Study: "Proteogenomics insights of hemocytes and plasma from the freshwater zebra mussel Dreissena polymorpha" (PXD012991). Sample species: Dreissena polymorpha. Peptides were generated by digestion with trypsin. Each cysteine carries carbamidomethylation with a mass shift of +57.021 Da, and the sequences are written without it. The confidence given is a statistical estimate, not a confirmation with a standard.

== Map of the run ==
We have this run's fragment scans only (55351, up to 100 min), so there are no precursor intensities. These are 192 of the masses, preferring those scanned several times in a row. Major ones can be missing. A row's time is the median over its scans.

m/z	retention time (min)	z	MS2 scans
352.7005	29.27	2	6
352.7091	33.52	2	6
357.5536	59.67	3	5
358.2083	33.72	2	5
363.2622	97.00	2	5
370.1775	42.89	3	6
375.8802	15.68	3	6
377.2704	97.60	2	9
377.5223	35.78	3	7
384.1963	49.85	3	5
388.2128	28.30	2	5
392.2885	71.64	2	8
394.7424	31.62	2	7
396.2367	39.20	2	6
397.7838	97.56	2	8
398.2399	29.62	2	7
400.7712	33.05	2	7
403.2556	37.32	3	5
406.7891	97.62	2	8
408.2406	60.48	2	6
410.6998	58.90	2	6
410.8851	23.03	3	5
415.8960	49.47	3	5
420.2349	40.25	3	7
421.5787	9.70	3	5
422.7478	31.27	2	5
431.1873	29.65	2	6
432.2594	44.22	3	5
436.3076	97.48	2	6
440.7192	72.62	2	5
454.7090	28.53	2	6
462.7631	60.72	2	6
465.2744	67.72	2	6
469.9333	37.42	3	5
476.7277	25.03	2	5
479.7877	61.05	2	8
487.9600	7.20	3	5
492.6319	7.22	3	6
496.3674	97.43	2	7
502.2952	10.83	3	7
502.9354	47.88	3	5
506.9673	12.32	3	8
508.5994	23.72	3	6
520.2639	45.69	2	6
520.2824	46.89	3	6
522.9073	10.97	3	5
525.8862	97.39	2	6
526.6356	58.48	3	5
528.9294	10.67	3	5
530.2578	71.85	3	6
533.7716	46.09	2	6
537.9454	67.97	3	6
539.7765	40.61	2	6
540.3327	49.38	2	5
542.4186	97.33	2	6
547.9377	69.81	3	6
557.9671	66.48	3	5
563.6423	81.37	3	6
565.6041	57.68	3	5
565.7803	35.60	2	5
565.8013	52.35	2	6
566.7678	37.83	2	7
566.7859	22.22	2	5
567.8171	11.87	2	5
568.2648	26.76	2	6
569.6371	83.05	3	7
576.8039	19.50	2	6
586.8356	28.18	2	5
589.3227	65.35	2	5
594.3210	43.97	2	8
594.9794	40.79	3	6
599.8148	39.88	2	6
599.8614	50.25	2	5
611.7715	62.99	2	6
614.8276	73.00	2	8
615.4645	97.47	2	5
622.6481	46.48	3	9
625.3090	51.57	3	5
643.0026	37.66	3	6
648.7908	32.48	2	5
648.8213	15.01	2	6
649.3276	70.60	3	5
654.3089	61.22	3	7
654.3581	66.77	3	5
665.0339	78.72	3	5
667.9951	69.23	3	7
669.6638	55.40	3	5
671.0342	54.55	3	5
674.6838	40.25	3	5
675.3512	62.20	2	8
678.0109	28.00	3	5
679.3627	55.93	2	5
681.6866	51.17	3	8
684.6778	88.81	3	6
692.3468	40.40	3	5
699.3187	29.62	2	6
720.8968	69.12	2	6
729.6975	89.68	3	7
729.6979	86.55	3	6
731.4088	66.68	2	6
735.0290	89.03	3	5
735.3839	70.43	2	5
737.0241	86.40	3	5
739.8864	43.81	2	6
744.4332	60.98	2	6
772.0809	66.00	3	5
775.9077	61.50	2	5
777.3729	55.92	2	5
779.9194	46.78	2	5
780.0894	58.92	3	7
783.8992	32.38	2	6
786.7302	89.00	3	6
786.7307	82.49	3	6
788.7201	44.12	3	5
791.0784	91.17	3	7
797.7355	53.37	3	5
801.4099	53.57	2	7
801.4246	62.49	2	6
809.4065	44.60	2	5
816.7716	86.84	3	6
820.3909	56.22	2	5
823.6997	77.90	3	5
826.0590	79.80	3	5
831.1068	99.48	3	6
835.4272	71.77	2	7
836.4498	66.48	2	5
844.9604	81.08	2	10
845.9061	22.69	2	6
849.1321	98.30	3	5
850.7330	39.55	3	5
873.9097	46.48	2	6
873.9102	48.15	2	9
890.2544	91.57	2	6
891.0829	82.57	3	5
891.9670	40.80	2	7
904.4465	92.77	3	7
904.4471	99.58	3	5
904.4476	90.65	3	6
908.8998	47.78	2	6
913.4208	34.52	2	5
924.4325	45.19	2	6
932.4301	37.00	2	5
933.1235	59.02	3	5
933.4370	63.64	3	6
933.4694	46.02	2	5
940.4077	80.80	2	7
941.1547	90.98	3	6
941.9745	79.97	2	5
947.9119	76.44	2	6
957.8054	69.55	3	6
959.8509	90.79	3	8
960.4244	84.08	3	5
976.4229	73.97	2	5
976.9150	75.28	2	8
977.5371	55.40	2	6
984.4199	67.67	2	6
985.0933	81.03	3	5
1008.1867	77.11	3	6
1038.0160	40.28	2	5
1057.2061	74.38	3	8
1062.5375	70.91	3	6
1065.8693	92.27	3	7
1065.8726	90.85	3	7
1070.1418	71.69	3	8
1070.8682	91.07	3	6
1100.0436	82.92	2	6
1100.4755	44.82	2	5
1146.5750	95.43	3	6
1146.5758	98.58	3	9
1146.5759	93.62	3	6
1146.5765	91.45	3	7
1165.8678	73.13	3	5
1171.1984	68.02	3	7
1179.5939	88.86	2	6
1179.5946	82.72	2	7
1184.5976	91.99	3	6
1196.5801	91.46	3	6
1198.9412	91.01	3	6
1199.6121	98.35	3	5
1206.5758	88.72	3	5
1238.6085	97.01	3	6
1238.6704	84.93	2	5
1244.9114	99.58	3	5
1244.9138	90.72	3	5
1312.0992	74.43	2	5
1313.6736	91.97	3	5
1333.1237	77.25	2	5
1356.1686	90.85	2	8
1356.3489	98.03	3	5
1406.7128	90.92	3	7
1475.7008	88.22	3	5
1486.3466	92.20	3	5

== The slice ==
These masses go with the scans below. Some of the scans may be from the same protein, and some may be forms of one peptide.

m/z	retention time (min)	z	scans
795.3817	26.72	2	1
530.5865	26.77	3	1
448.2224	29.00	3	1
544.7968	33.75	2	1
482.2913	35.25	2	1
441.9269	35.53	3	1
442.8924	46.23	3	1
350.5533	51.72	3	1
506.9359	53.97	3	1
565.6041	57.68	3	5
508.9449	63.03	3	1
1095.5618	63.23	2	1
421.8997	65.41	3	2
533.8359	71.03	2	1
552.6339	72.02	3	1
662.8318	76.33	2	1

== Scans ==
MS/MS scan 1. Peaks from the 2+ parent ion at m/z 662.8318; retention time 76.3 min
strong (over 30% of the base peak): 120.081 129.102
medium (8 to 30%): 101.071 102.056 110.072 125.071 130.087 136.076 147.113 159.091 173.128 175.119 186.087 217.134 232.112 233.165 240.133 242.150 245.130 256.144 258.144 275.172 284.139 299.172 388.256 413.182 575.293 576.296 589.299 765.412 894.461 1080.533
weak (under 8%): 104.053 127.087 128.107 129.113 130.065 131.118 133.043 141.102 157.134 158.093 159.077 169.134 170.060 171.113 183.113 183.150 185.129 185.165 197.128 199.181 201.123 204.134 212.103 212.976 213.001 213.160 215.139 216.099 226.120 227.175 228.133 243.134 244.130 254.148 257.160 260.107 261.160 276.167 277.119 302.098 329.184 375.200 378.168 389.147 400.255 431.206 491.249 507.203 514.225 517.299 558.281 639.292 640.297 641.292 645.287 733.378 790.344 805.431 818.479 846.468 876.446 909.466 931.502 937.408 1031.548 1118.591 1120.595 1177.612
First choice: FPWETFEIQK
Posterior probability: 99%
Close rivals: none found
From: Cyclin-G-associated kinase (DPMN_056752, A0A9D4CT46)
Fragment matches: [(101.071, "imm. Q"), (102.056, "imm. E"), (120.081, "imm. F"), (129.102, "y1-H2O+"), (130.087, "y1-NH3+"), (147.113, "y1+"), (159.091, "imm. W"), (217.134, "a2+"), (245.130, "b2+"), (257.160, "y2-H2O+"), (258.144, "y2-NH3+"), (275.172, "y2+"), (378.168, "internal-ETF"), (388.256, "y3+"), (413.182, "internal-PWE"), (431.206, "b3+"), (491.249, "internal-TFEI"), (517.299, "y4+"), (589.299, "y9++"), (765.412, "y6+"), (790.344, "internal-PWETFE"), (876.446, "y7-H2O+"), (894.461, "y7+"), (937.408, "b7+"), (1080.533, "y8+")]

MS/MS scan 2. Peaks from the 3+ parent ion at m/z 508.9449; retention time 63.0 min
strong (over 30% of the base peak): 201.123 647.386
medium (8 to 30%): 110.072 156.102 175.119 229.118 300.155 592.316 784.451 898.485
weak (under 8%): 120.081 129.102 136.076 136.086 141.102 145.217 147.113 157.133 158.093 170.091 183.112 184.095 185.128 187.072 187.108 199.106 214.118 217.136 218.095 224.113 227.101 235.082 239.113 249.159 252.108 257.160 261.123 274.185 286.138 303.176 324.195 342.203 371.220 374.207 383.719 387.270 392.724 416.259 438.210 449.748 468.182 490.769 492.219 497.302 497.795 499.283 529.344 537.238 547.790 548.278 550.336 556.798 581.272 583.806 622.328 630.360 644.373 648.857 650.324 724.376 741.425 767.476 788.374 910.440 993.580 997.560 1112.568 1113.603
First choice: DILADVNHPYIVR
Posterior probability: 99%
Close rivals: none found
From: Ribosomal protein S6 kinase (DPMN_046043, A0A9D4I1X2)
Fragment matches: [(110.072, "imm. H"), (136.076, "imm. Y"), (157.133, "internal-LA-CO"), (158.093, "y1-NH3+"), (175.119, "y1+"), (185.128, "internal-LA"), (187.072, "internal-AD"), (201.123, "a2+"), (214.118, "internal-VN"), (224.113, "internal-NH-CO"), (229.118, "b2+"), (252.108, "internal-NH"), (257.160, "y2-NH3+"), (261.123, "internal-PY"), (274.185, "y2+"), (286.138, "internal-ADV"), (300.155, "internal-LAD"), (324.195, "y5++"), (342.203, "b3+"), (374.207, "internal-PYI"), (387.270, "y3+"), (392.724, "y6++"), (449.748, "y7++"), (490.769, "y8-NH3++"), (499.283, "y8++"), (547.790, "y9-H2O++"), (548.278, "y9-NH3++"), (550.336, "y4+"), (556.798, "y9++"), (583.806, "y10-NH3++"), (592.316, "y10++"), (630.360, "y5-NH3+"), (647.386, "y5+"), (648.857, "y11++"), (784.451, "y6+"), (898.485, "y7+"), (997.560, "y8+"), (1112.568, "y9+")]

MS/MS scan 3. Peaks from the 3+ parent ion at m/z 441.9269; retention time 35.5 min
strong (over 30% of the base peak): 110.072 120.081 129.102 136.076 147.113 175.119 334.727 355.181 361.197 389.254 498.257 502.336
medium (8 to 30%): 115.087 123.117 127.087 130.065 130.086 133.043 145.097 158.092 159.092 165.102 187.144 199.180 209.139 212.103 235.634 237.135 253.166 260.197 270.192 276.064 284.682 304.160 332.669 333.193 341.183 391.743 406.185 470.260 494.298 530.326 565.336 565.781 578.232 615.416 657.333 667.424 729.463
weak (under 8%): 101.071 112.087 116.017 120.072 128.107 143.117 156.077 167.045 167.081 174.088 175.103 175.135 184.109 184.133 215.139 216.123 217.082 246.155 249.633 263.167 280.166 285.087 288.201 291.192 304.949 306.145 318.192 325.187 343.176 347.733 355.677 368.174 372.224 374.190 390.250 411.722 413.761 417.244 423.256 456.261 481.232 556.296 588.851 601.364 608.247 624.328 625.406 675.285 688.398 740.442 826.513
First choice: FGRHPNIITLR
Posterior probability: 99%
Close rivals: none found
From: Ribosomal protein S6 kinase (DPMN_046043, A0A9D4I1X2)
Fragment matches: [(110.072, "imm. H"), (112.087, "imm. R-NH3"), (120.081, "imm. F"), (158.092, "y1-NH3+"), (175.119, "y1+"), (249.633, "b4++"), (270.192, "y2-H2O+"), (288.201, "y2+"), (325.187, "internal-PNI"), (355.181, "b6++"), (361.197, "b3+"), (372.224, "y3-NH3+"), (389.254, "y3+"), (411.722, "b7++"), (413.761, "y7++"), (470.260, "a4+"), (481.232, "b4-NH3+"), (498.257, "b4+"), (502.336, "y4+"), (588.851, "y10++"), (615.416, "y5+"), (729.463, "y6+"), (826.513, "y7+")]

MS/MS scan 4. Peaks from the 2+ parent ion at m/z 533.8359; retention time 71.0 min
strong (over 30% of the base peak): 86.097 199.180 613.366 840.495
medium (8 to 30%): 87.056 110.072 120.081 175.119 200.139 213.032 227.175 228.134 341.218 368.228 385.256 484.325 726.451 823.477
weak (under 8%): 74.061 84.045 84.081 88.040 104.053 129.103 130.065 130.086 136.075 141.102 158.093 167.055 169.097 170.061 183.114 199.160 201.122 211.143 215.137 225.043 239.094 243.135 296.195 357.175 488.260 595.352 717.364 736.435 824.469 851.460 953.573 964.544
First choice: LLNIEVPLR
Posterior probability: 99%
Close rivals: none found
From: Complex I-49kD (DPMN_058193, A0A9D4C1B5)
Fragment matches: [(84.045, "imm. E-H2O"), (86.097, "imm. L/I"), (87.056, "imm. N"), (158.093, "y1-NH3+"), (175.119, "y1+"), (199.180, "a2+"), (200.139, "internal-LN-CO"), (211.143, "internal-PL"), (215.137, "internal-IE-CO"), (227.175, "b2+"), (228.134, "internal-LN"), (243.135, "internal-IE"), (341.218, "b3+"), (357.175, "internal-NIE"), (368.228, "y3-NH3+"), (385.256, "y3+"), (484.325, "y4+"), (595.352, "y5-H2O+"), (613.366, "y5+"), (726.451, "y6+"), (840.495, "y7+"), (953.573, "y8+")]

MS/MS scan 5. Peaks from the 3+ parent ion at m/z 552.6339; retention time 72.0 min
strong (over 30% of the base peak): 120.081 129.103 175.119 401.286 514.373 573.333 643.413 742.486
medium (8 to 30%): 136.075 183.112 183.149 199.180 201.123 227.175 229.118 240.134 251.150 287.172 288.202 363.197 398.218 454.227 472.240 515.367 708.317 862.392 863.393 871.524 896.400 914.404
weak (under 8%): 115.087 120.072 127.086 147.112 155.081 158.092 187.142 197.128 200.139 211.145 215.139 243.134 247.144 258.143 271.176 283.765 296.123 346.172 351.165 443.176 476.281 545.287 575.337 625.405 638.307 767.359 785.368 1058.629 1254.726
First choice: EKVDPSEEVEILLR
Posterior probability: 99%
Close rivals: none found
From: Ribosomal protein S6 kinase (DPMN_046043, A0A9D4I1X2)
Fragment matches: [(158.092, "y1-NH3+"), (175.119, "y1+"), (199.180, "internal-IL-CO"), (201.123, "internal-EV-CO"), (215.139, "internal-EI-CO"), (227.175, "internal-IL"), (229.118, "internal-EV"), (240.134, "b2-H2O+"), (243.134, "internal-EI"), (258.143, "b2+"), (271.176, "y2-NH3+"), (288.202, "y2+"), (401.286, "y3+"), (443.176, "internal-PSEE"), (454.227, "b4-H2O+"), (472.240, "b4+"), (514.373, "y4+"), (625.405, "y5-H2O+"), (638.307, "b6-H2O+"), (643.413, "y5+"), (742.486, "y6+"), (767.359, "b7-H2O+"), (785.368, "b7+"), (871.524, "y7+"), (896.400, "b8-H2O+"), (914.404, "b8+")]

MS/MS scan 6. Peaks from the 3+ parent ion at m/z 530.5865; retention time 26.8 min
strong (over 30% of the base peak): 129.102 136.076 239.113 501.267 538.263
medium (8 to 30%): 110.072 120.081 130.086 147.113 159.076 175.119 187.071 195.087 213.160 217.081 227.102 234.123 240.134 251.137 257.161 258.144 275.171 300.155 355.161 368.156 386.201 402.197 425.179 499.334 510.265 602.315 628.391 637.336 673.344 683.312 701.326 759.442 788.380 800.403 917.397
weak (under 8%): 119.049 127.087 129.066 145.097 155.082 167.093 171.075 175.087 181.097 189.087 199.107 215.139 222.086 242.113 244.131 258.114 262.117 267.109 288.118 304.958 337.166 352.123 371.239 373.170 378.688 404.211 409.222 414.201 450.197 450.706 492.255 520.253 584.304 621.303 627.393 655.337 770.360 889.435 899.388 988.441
First choice: THEGLYTDATPEQK
Posterior probability: 99%
Close rivals: none found
From: Complex I-49kD (DPMN_058193, A0A9D4C1B5)
Fragment matches: [(110.072, "imm. H"), (129.102, "y1-H2O+"), (130.086, "y1-NH3+"), (136.076, "imm. Y"), (147.113, "y1+"), (159.076, "internal-EG-CO"), (181.097, "internal-TP-H2O"), (187.071, "internal-EG"), (189.087, "internal-TD-CO"), (199.107, "internal-TP"), (217.081, "internal-TD"), (227.102, "internal-PE"), (239.113, "b2+"), (251.137, "y4++"), (257.161, "y2-H2O+"), (258.144, "y2-NH3+"), (267.109, "internal-HE"), (275.171, "y2+"), (288.118, "internal-TDA"), (300.155, "internal-EGL"), (355.161, "internal-PEQ"), (368.156, "b3+"), (386.201, "y3-H2O+"), (404.211, "y3+"), (425.179, "b4+"), (450.197, "b8-H2O++"), (501.267, "y4+"), (510.265, "a5+"), (520.253, "b5-H2O+"), (538.263, "b5+"), (584.304, "y5-H2O+"), (602.315, "y5+"), (655.337, "y6-H2O+"), (673.344, "y6+"), (683.312, "b6-H2O+"), (701.326, "b6+"), (770.360, "y7-H2O+"), (788.380, "y7+"), (889.435, "y8+"), (899.388, "b8-H2O+"), (917.397, "b8+"), (988.441, "b9+")]

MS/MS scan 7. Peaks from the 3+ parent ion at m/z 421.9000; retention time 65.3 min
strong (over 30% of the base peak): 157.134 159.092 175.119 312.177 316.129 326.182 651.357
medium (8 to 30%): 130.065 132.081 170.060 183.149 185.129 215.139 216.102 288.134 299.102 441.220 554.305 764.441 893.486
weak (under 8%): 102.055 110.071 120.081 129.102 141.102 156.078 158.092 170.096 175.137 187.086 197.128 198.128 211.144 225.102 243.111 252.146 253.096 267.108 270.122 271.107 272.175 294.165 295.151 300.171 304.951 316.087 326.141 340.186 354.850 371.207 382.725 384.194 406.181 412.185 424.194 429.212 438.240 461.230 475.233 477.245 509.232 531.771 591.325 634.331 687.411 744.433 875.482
First choice: ALWEIPLEHR
Posterior probability: 99%
Close rivals: none found
From: Complex I-49kD (DPMN_058193, A0A9D4C1B5)
Fragment matches: [(102.055, "imm. E"), (110.071, "imm. H"), (157.134, "a2+"), (158.092, "y1-NH3+"), (159.092, "imm. W"), (175.119, "y1+"), (183.149, "internal-IP-CO"), (185.129, "b2+"), (211.144, "internal-IP"), (267.108, "internal-EH"), (272.175, "internal-LW-CO"), (288.134, "internal-WE-CO"), (294.165, "y2-H2O+"), (295.151, "y2-NH3+"), (300.171, "internal-LW"), (312.177, "y2+"), (316.129, "internal-WE"), (326.182, "y5++"), (340.186, "internal-EIP"), (371.207, "b3+"), (382.725, "y6++"), (424.194, "y3-NH3+"), (429.212, "internal-LWE"), (438.240, "y7-H2O++"), (441.220, "y3+"), (477.245, "internal-PLEH"), (531.771, "y8-NH3++"), (554.305, "y4+"), (634.331, "y5-NH3+"), (651.357, "y5+"), (764.441, "y6+"), (875.482, "y7-H2O+"), (893.486, "y7+")]

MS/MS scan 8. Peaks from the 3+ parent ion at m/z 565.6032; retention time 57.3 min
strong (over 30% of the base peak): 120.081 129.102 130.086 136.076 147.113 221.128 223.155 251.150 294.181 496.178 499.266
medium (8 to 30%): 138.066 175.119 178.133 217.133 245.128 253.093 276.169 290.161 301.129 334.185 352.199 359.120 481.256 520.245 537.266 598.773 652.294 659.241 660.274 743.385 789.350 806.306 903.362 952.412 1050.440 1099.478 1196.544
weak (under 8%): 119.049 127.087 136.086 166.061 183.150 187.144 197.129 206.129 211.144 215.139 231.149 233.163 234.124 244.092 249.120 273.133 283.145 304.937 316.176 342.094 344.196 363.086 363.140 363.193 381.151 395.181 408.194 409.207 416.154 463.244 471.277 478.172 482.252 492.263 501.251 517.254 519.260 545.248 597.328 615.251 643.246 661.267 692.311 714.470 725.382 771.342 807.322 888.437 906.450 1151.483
First choice: HLTFPFYHDQDFK
Posterior probability: 75%
Close rivals: something else (confidence 25%)
Fragment matches: [(120.081, "imm. F"), (129.102, "y1-H2O+"), (130.086, "y1-NH3+"), (136.076, "imm. Y"), (147.113, "y1+"), (187.144, "internal-LT-CO"), (197.129, "internal-LT-H2O"), (215.139, "internal-LT"), (217.133, "internal-FP-CO"), (223.155, "a2+"), (244.092, "internal-DQ"), (245.128, "internal-FP"), (251.150, "b2+"), (253.093, "internal-HD"), (273.133, "internal-YH-CO"), (276.169, "y2-H2O+"), (294.181, "y2+"), (301.129, "internal-YH"), (334.185, "b3-H2O+"), (352.199, "b3+"), (359.120, "internal-DQD"), (363.193, "b6-H2O++"), (381.151, "internal-HDQ"), (395.181, "y6++"), (408.194, "internal-PFY"), (409.207, "y3+"), (416.154, "internal-YHD"), (481.256, "b4-H2O+"), (496.178, "internal-HDQD"), (499.266, "b4+"), (519.260, "y4-H2O+"), (520.245, "y4-NH3+"), (537.266, "y4+"), (545.248, "internal-PFYH"), (598.773, "y9++"), (652.294, "y5+"), (660.274, "internal-PFYHD"), (692.311, "b11-H2O++"), (725.382, "b6-H2O+"), (743.385, "b6+"), (771.342, "y6-H2O+"), (789.350, "y6+"), (888.437, "b7-H2O+"), (906.450, "b7+"), (952.412, "y7+"), (1099.478, "y8+"), (1196.544, "y9+")]

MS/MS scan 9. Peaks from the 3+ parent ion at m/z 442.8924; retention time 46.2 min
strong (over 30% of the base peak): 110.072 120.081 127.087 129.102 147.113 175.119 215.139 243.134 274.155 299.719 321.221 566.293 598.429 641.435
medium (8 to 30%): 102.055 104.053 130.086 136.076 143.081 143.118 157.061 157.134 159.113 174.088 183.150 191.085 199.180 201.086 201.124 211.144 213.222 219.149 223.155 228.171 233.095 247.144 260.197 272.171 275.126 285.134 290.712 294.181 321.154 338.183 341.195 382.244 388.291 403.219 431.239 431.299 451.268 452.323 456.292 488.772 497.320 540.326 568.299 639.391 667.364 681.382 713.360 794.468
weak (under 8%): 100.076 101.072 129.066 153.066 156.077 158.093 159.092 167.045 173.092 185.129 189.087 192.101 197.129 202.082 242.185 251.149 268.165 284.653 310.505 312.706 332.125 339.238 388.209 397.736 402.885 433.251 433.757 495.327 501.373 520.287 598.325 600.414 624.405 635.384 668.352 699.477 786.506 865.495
First choice: NSMEALIHHFK
Posterior probability: 99%
Close rivals: none found
From: Complex I-49kD (DPMN_058193, A0A9D4C1B5)
Fragment matches: [(102.055, "imm. E"), (104.053, "imm. M"), (110.072, "imm. H"), (120.081, "imm. F"), (129.102, "y1-H2O+"), (130.086, "y1-NH3+"), (147.113, "y1+"), (174.088, "a2+"), (202.082, "b2+"), (284.653, "y4++"), (294.181, "y2+"), (332.125, "internal-MEA"), (341.195, "y5++"), (388.209, "internal-IHH"), (397.736, "y6++"), (431.239, "y3+"), (433.251, "y7++"), (433.757, "y7++ isotope"), (488.772, "y8-H2O++"), (568.299, "y4+"), (681.382, "y5+"), (794.468, "y6+"), (865.495, "y7+")]

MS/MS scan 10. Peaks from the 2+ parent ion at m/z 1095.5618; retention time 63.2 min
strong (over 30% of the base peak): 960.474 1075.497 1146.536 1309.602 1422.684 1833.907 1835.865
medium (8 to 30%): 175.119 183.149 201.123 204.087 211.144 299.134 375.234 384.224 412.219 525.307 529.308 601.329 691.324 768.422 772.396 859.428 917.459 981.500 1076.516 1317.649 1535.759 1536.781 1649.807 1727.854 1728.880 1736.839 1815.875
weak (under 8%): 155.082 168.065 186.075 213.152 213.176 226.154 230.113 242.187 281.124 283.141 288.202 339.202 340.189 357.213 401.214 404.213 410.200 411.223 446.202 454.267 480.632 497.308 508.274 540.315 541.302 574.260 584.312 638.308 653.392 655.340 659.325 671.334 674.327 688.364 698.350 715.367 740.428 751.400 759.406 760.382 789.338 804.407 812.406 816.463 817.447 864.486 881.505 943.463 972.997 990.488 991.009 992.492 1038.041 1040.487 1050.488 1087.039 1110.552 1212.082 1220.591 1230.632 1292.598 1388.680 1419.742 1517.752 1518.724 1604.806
First choice: DLKPSNILYADTSGNPESLR
Posterior probability: 90%
Close rivals: none found
From: Ribosomal protein S6 kinase (DPMN_046043, A0A9D4I1X2)
Fragment matches: [(175.119, "y1+"), (201.123, "a2+"), (226.154, "internal-KP"), (242.187, "internal-LK"), (281.124, "internal-PSN-H2O"), (288.202, "y2+"), (299.134, "internal-PSN"), (339.202, "b3-H2O+"), (340.189, "b3-NH3+"), (357.213, "b3+"), (375.234, "y3+"), (412.219, "internal-PSNI"), (454.267, "b4+"), (541.302, "b5+"), (584.312, "y5-NH3+"), (601.329, "y5+"), (638.308, "b6-NH3+"), (655.340, "b6+"), (688.364, "internal-PSNILY"), (698.350, "y6-NH3+"), (715.367, "y6+"), (740.428, "a7+"), (751.400, "b7-NH3+"), (768.422, "b7+"), (772.396, "y7+"), (859.428, "y8+"), (864.486, "b8-NH3+"), (881.505, "b8+"), (917.459, "y17++"), (960.474, "y9+"), (972.997, "y18-NH3++"), (981.500, "y18++"), (1038.041, "y19++"), (1075.497, "y10+"), (1087.039, "parent-NH3++"), (1146.536, "y11+"), (1230.632, "b11+"), (1309.602, "y12+"), (1422.684, "y13+"), (1517.752, "y14-H2O+"), (1518.724, "y14-NH3+"), (1535.759, "y14+"), (1649.807, "y15+"), (1736.839, "y16+"), (1815.875, "b17+"), (1833.907, "y17+")]

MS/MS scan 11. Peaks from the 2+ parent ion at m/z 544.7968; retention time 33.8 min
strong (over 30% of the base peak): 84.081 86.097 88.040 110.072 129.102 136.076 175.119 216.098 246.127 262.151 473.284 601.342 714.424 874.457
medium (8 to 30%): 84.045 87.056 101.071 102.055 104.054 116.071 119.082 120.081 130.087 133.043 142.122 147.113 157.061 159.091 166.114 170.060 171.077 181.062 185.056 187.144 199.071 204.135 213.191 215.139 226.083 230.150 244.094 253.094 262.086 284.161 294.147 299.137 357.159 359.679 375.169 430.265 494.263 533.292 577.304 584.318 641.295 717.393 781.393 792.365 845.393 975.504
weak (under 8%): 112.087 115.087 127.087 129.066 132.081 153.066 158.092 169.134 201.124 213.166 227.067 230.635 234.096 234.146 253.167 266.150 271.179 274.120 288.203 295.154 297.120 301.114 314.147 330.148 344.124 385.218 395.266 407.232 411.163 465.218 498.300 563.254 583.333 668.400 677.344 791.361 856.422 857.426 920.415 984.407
First choice: ITCIQGQIR
Posterior probability: 99%
Close rivals: none found
From: Uncharacterized protein (DPMN_005510, A0A9D4MTE7)
Fragment matches: [(84.045, "imm. Q-NH3"), (86.097, "imm. L/I"), (101.071, "imm. Q"), (112.087, "imm. R-NH3"), (133.043, "imm. C(cam)"), (158.092, "y1-NH3+"), (175.119, "y1+"), (187.144, "a2+"), (215.139, "b2+"), (271.179, "y2-NH3+"), (288.203, "y2+"), (314.147, "internal-QGQ"), (357.159, "b3-H2O+"), (375.169, "b3+"), (473.284, "y4+"), (584.318, "y5-NH3+"), (601.342, "y5+"), (714.424, "y6+"), (857.426, "y7-NH3+"), (874.457, "y7+"), (975.504, "y8+")]
Likely interfering peptide: NEGFM(+15.99)SLM(+15.99)K, 2+, precursor 544.74. Ions: y1+ 147.113, b2+ 244.094, y2+ 294.147, b3+ 301.114, y3+ 407.232, y4+ 494.263, y7+ 845.393

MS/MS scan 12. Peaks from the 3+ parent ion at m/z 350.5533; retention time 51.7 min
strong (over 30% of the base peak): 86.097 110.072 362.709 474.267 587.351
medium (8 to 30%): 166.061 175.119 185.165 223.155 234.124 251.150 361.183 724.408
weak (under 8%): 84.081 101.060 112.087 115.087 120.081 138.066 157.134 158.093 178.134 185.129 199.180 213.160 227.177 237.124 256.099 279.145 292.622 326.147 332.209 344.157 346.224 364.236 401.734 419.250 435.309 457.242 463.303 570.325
First choice: LVLHLIGER
Posterior probability: 99%
Close rivals: none found
From: Complex I-49kD (DPMN_058193, A0A9D4C1B5)
Fragment matches: [(86.097, "imm. L/I"), (110.072, "imm. H"), (112.087, "imm. R-NH3"), (158.093, "y1-NH3+"), (175.119, "y1+"), (185.165, "a2+"), (199.180, "internal-LI-CO"), (213.160, "b2+"), (223.155, "internal-LH-CO"), (227.177, "internal-LI"), (251.150, "internal-LH"), (344.157, "y3-NH3+"), (361.183, "y3+"), (362.709, "y6++"), (364.236, "internal-LHL"), (419.250, "y7++"), (435.309, "a4+"), (457.242, "y4-NH3+"), (463.303, "b4+"), (474.267, "y4+"), (570.325, "y5-NH3+"), (587.351, "y5+"), (724.408, "y6+")]

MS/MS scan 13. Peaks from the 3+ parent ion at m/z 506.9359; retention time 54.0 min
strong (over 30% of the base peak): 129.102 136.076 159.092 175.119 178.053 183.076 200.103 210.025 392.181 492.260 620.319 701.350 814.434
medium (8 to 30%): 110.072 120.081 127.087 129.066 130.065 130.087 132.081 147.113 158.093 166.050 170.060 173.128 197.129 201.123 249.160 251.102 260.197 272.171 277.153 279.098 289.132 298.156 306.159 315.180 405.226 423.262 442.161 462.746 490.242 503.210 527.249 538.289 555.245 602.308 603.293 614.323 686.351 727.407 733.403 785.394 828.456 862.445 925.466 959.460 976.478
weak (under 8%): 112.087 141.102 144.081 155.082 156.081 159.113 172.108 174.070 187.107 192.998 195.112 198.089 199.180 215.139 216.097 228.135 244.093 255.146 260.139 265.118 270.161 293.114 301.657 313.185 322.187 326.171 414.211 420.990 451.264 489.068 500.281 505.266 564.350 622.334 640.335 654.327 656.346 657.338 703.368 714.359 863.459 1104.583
First choice: AGVWKNELQSVMR via the M+1 peak
Posterior probability: 99%
Close rivals: none found
From: Uncharacterized protein (DPMN_005510, A0A9D4MTE7)
Fragment matches: [(112.087, "imm. R-NH3"), (129.066, "b2+"), (158.093, "y1-NH3+"), (159.092, "imm. W"), (175.119, "y1+"), (228.135, "b3+"), (289.132, "y2-NH3+"), (301.657, "y5-H2O++"), (306.159, "y2+"), (405.226, "y3+"), (414.211, "b4+"), (492.260, "y4+"), (602.308, "y5-H2O+"), (603.293, "y5-NH3+"), (620.319, "y5+"), (656.346, "b6+"), (733.403, "y6+"), (785.394, "b7+"), (862.445, "y7+"), (959.460, "y8-NH3+"), (1104.583, "y9+")]

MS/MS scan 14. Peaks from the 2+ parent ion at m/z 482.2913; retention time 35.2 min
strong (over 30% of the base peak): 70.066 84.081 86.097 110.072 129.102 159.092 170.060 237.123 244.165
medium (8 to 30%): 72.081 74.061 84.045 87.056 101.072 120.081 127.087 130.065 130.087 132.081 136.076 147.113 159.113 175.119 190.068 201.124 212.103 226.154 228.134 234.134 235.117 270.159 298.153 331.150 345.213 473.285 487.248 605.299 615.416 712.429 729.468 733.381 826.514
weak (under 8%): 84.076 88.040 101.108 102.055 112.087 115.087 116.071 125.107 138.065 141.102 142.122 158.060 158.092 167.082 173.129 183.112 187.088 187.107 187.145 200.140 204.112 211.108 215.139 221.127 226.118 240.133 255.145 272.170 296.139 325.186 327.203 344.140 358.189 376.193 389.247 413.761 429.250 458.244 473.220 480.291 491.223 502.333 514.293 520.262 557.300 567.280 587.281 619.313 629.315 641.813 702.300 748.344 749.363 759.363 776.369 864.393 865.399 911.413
Compared with scan 3, the neutral mass is about 360.19 Da lighter. Shared peaks include scan 3's y1+, y3+, y4+, y5+, y6+, y7+ and y7++.
First choice: HPNIITLR
Posterior probability: 99%
Close rivals: none found
From: Ribosomal protein S6 kinase (DPMN_046043, A0A9D4I1X2)
Fragment matches: [(70.066, "imm. P"), (74.061, "imm. T"), (86.097, "imm. L/I"), (87.056, "imm. N"), (110.072, "imm. H"), (112.087, "imm. R-NH3"), (158.092, "y1-NH3+"), (175.119, "y1+"), (235.117, "b2+"), (325.186, "internal-PNI"), (331.150, "b3-H2O+"), (389.247, "y3+"), (413.761, "y7++"), (473.285, "parent-H2O++"), (502.333, "y4+"), (615.416, "y5+"), (712.429, "y6-NH3+"), (729.468, "y6+"), (826.514, "y7+")]

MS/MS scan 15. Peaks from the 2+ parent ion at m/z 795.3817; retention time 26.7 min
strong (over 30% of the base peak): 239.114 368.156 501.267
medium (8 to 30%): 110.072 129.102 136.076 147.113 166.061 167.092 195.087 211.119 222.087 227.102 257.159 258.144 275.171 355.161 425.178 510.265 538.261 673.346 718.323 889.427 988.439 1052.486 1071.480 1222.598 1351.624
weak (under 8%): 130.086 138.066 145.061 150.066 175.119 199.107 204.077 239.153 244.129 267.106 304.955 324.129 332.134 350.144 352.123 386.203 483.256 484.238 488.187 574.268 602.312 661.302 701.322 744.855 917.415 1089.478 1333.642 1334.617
The same neutral mass as scan 6, in a different charge state and at about the same time. The peaks in common include scan 6's b8+, b9+, y1+, y2+, y4+, y5+, y6+ and y8+.
First choice: THEGLYTDATPEQK
Posterior probability: 90%
Close rivals: none found
From: Complex I-49kD (DPMN_058193, A0A9D4C1B5)
Fragment matches: [(110.072, "imm. H"), (129.102, "y1-H2O+"), (130.086, "y1-NH3+"), (136.076, "imm. Y"), (147.113, "y1+"), (199.107, "internal-TP"), (211.119, "a2+"), (227.102, "internal-PE"), (239.114, "b2+"), (257.159, "y2-H2O+"), (258.144, "y2-NH3+"), (267.106, "internal-HE"), (275.171, "y2+"), (324.129, "internal-HEG"), (350.144, "b3-H2O+"), (355.161, "internal-PEQ"), (368.156, "b3+"), (386.203, "y3-H2O+"), (425.178, "b4+"), (483.256, "y4-H2O+"), (484.238, "y4-NH3+"), (501.267, "y4+"), (510.265, "a5+"), (538.261, "b5+"), (602.312, "y5+"), (673.346, "y6+"), (701.322, "b6+"), (744.855, "y13++"), (889.427, "y8+"), (917.415, "b8+"), (988.439, "b9+"), (1052.486, "y9+"), (1071.480, "b10-H2O+"), (1089.478, "b10+"), (1222.598, "y11+"), (1333.642, "y12-H2O+"), (1334.617, "y12-NH3+"), (1351.624, "y12+")]

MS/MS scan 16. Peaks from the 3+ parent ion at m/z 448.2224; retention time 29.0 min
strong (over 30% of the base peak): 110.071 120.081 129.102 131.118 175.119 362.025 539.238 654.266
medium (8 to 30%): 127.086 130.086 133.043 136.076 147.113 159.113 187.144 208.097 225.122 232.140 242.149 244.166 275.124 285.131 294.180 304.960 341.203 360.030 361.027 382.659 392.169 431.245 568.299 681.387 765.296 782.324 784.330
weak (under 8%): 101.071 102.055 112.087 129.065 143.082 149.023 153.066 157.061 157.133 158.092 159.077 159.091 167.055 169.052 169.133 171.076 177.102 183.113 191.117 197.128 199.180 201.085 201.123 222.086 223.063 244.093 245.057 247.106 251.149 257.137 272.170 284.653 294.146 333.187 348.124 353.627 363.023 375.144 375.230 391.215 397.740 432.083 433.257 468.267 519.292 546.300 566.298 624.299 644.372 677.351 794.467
Compared with scan 9, this peptide measures about 15.99 Da heavier. Recurring here: scan 9's y2+, y3+, y4+, y4++, y5+, y6+, y6++ and y7++.
First choice: NSM(+15.99)EALIHHFK
Posterior probability: 99%
Close rivals: none found
From: Complex I-49kD (DPMN_058193, A0A9D4C1B5)
Fragment matches: [(102.055, "imm. E"), (110.071, "imm. H"), (120.081, "imm. F"), (129.102, "y1-H2O+"), (130.086, "y1-NH3+"), (147.113, "y1+"), (284.653, "y4++"), (294.180, "y2+"), (348.124, "internal-M(+15.99)EA"), (397.740, "y6++"), (431.245, "y3+"), (433.257, "y7++"), (568.299, "y4+"), (681.387, "y5+"), (794.467, "y6+")]

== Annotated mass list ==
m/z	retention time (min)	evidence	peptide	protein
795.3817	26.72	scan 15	THEGLYTDATPEQK	Complex I-49kD (A0A9D4C1B5)
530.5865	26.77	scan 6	THEGLYTDATPEQK	Complex I-49kD (A0A9D4C1B5)
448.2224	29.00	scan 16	NSM(+15.99)EALIHHFK	Complex I-49kD (A0A9D4C1B5)
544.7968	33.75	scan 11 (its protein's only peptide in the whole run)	ITCIQGQIR	Uncharacterized protein (A0A9D4MTE7) (rests on one peptide)
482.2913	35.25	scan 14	HPNIITLR	Ribosomal protein S6 kinase (A0A9D4I1X2)
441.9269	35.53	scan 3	FGRHPNIITLR	Ribosomal protein S6 kinase (A0A9D4I1X2)
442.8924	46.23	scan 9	NSMEALIHHFK	Complex I-49kD (A0A9D4C1B5)
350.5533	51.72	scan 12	LVLHLIGER	Complex I-49kD (A0A9D4C1B5)
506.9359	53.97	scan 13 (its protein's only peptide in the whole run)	AGVWKNELQSVMR via the M+1 peak	Uncharacterized protein (A0A9D4MTE7) (rests on one peptide)
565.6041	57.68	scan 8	HLTFPFYHDQDFK (uncertain)	-
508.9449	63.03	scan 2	DILADVNHPYIVR	Ribosomal protein S6 kinase (A0A9D4I1X2)
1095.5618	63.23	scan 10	DLKPSNILYADTSGNPESLR	Ribosomal protein S6 kinase (A0A9D4I1X2)
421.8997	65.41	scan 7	ALWEIPLEHR	Complex I-49kD (A0A9D4C1B5)
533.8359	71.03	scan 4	LLNIEVPLR	Complex I-49kD (A0A9D4C1B5)
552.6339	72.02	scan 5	EKVDPSEEVEILLR	Ribosomal protein S6 kinase (A0A9D4I1X2)
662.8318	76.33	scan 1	FPWETFEIQK	Cyclin-G-associated kinase (A0A9D4CT46)

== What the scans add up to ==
- Scans 2, 3, 5, 10 and 14: 5 peptides of Ribosomal protein S6 kinase (DPMN_046043, A0A9D4I1X2). These scans cover residues 112-124, 450-474 and 533-552 of its 735 residues.
- Scans 4, 6, 7, 9, 12, 15 and 16: 5 peptides of Complex I-49kD (DPMN_058193, A0A9D4C1B5). These scans cover residues 49-72, 101-109, 162-170 and 377-387 of its 467 residues.
- Scans 11 and 13: 2 peptides of Uncharacterized protein (DPMN_005510, A0A9D4MTE7). These scans cover residues 58-79 of its 167 residues.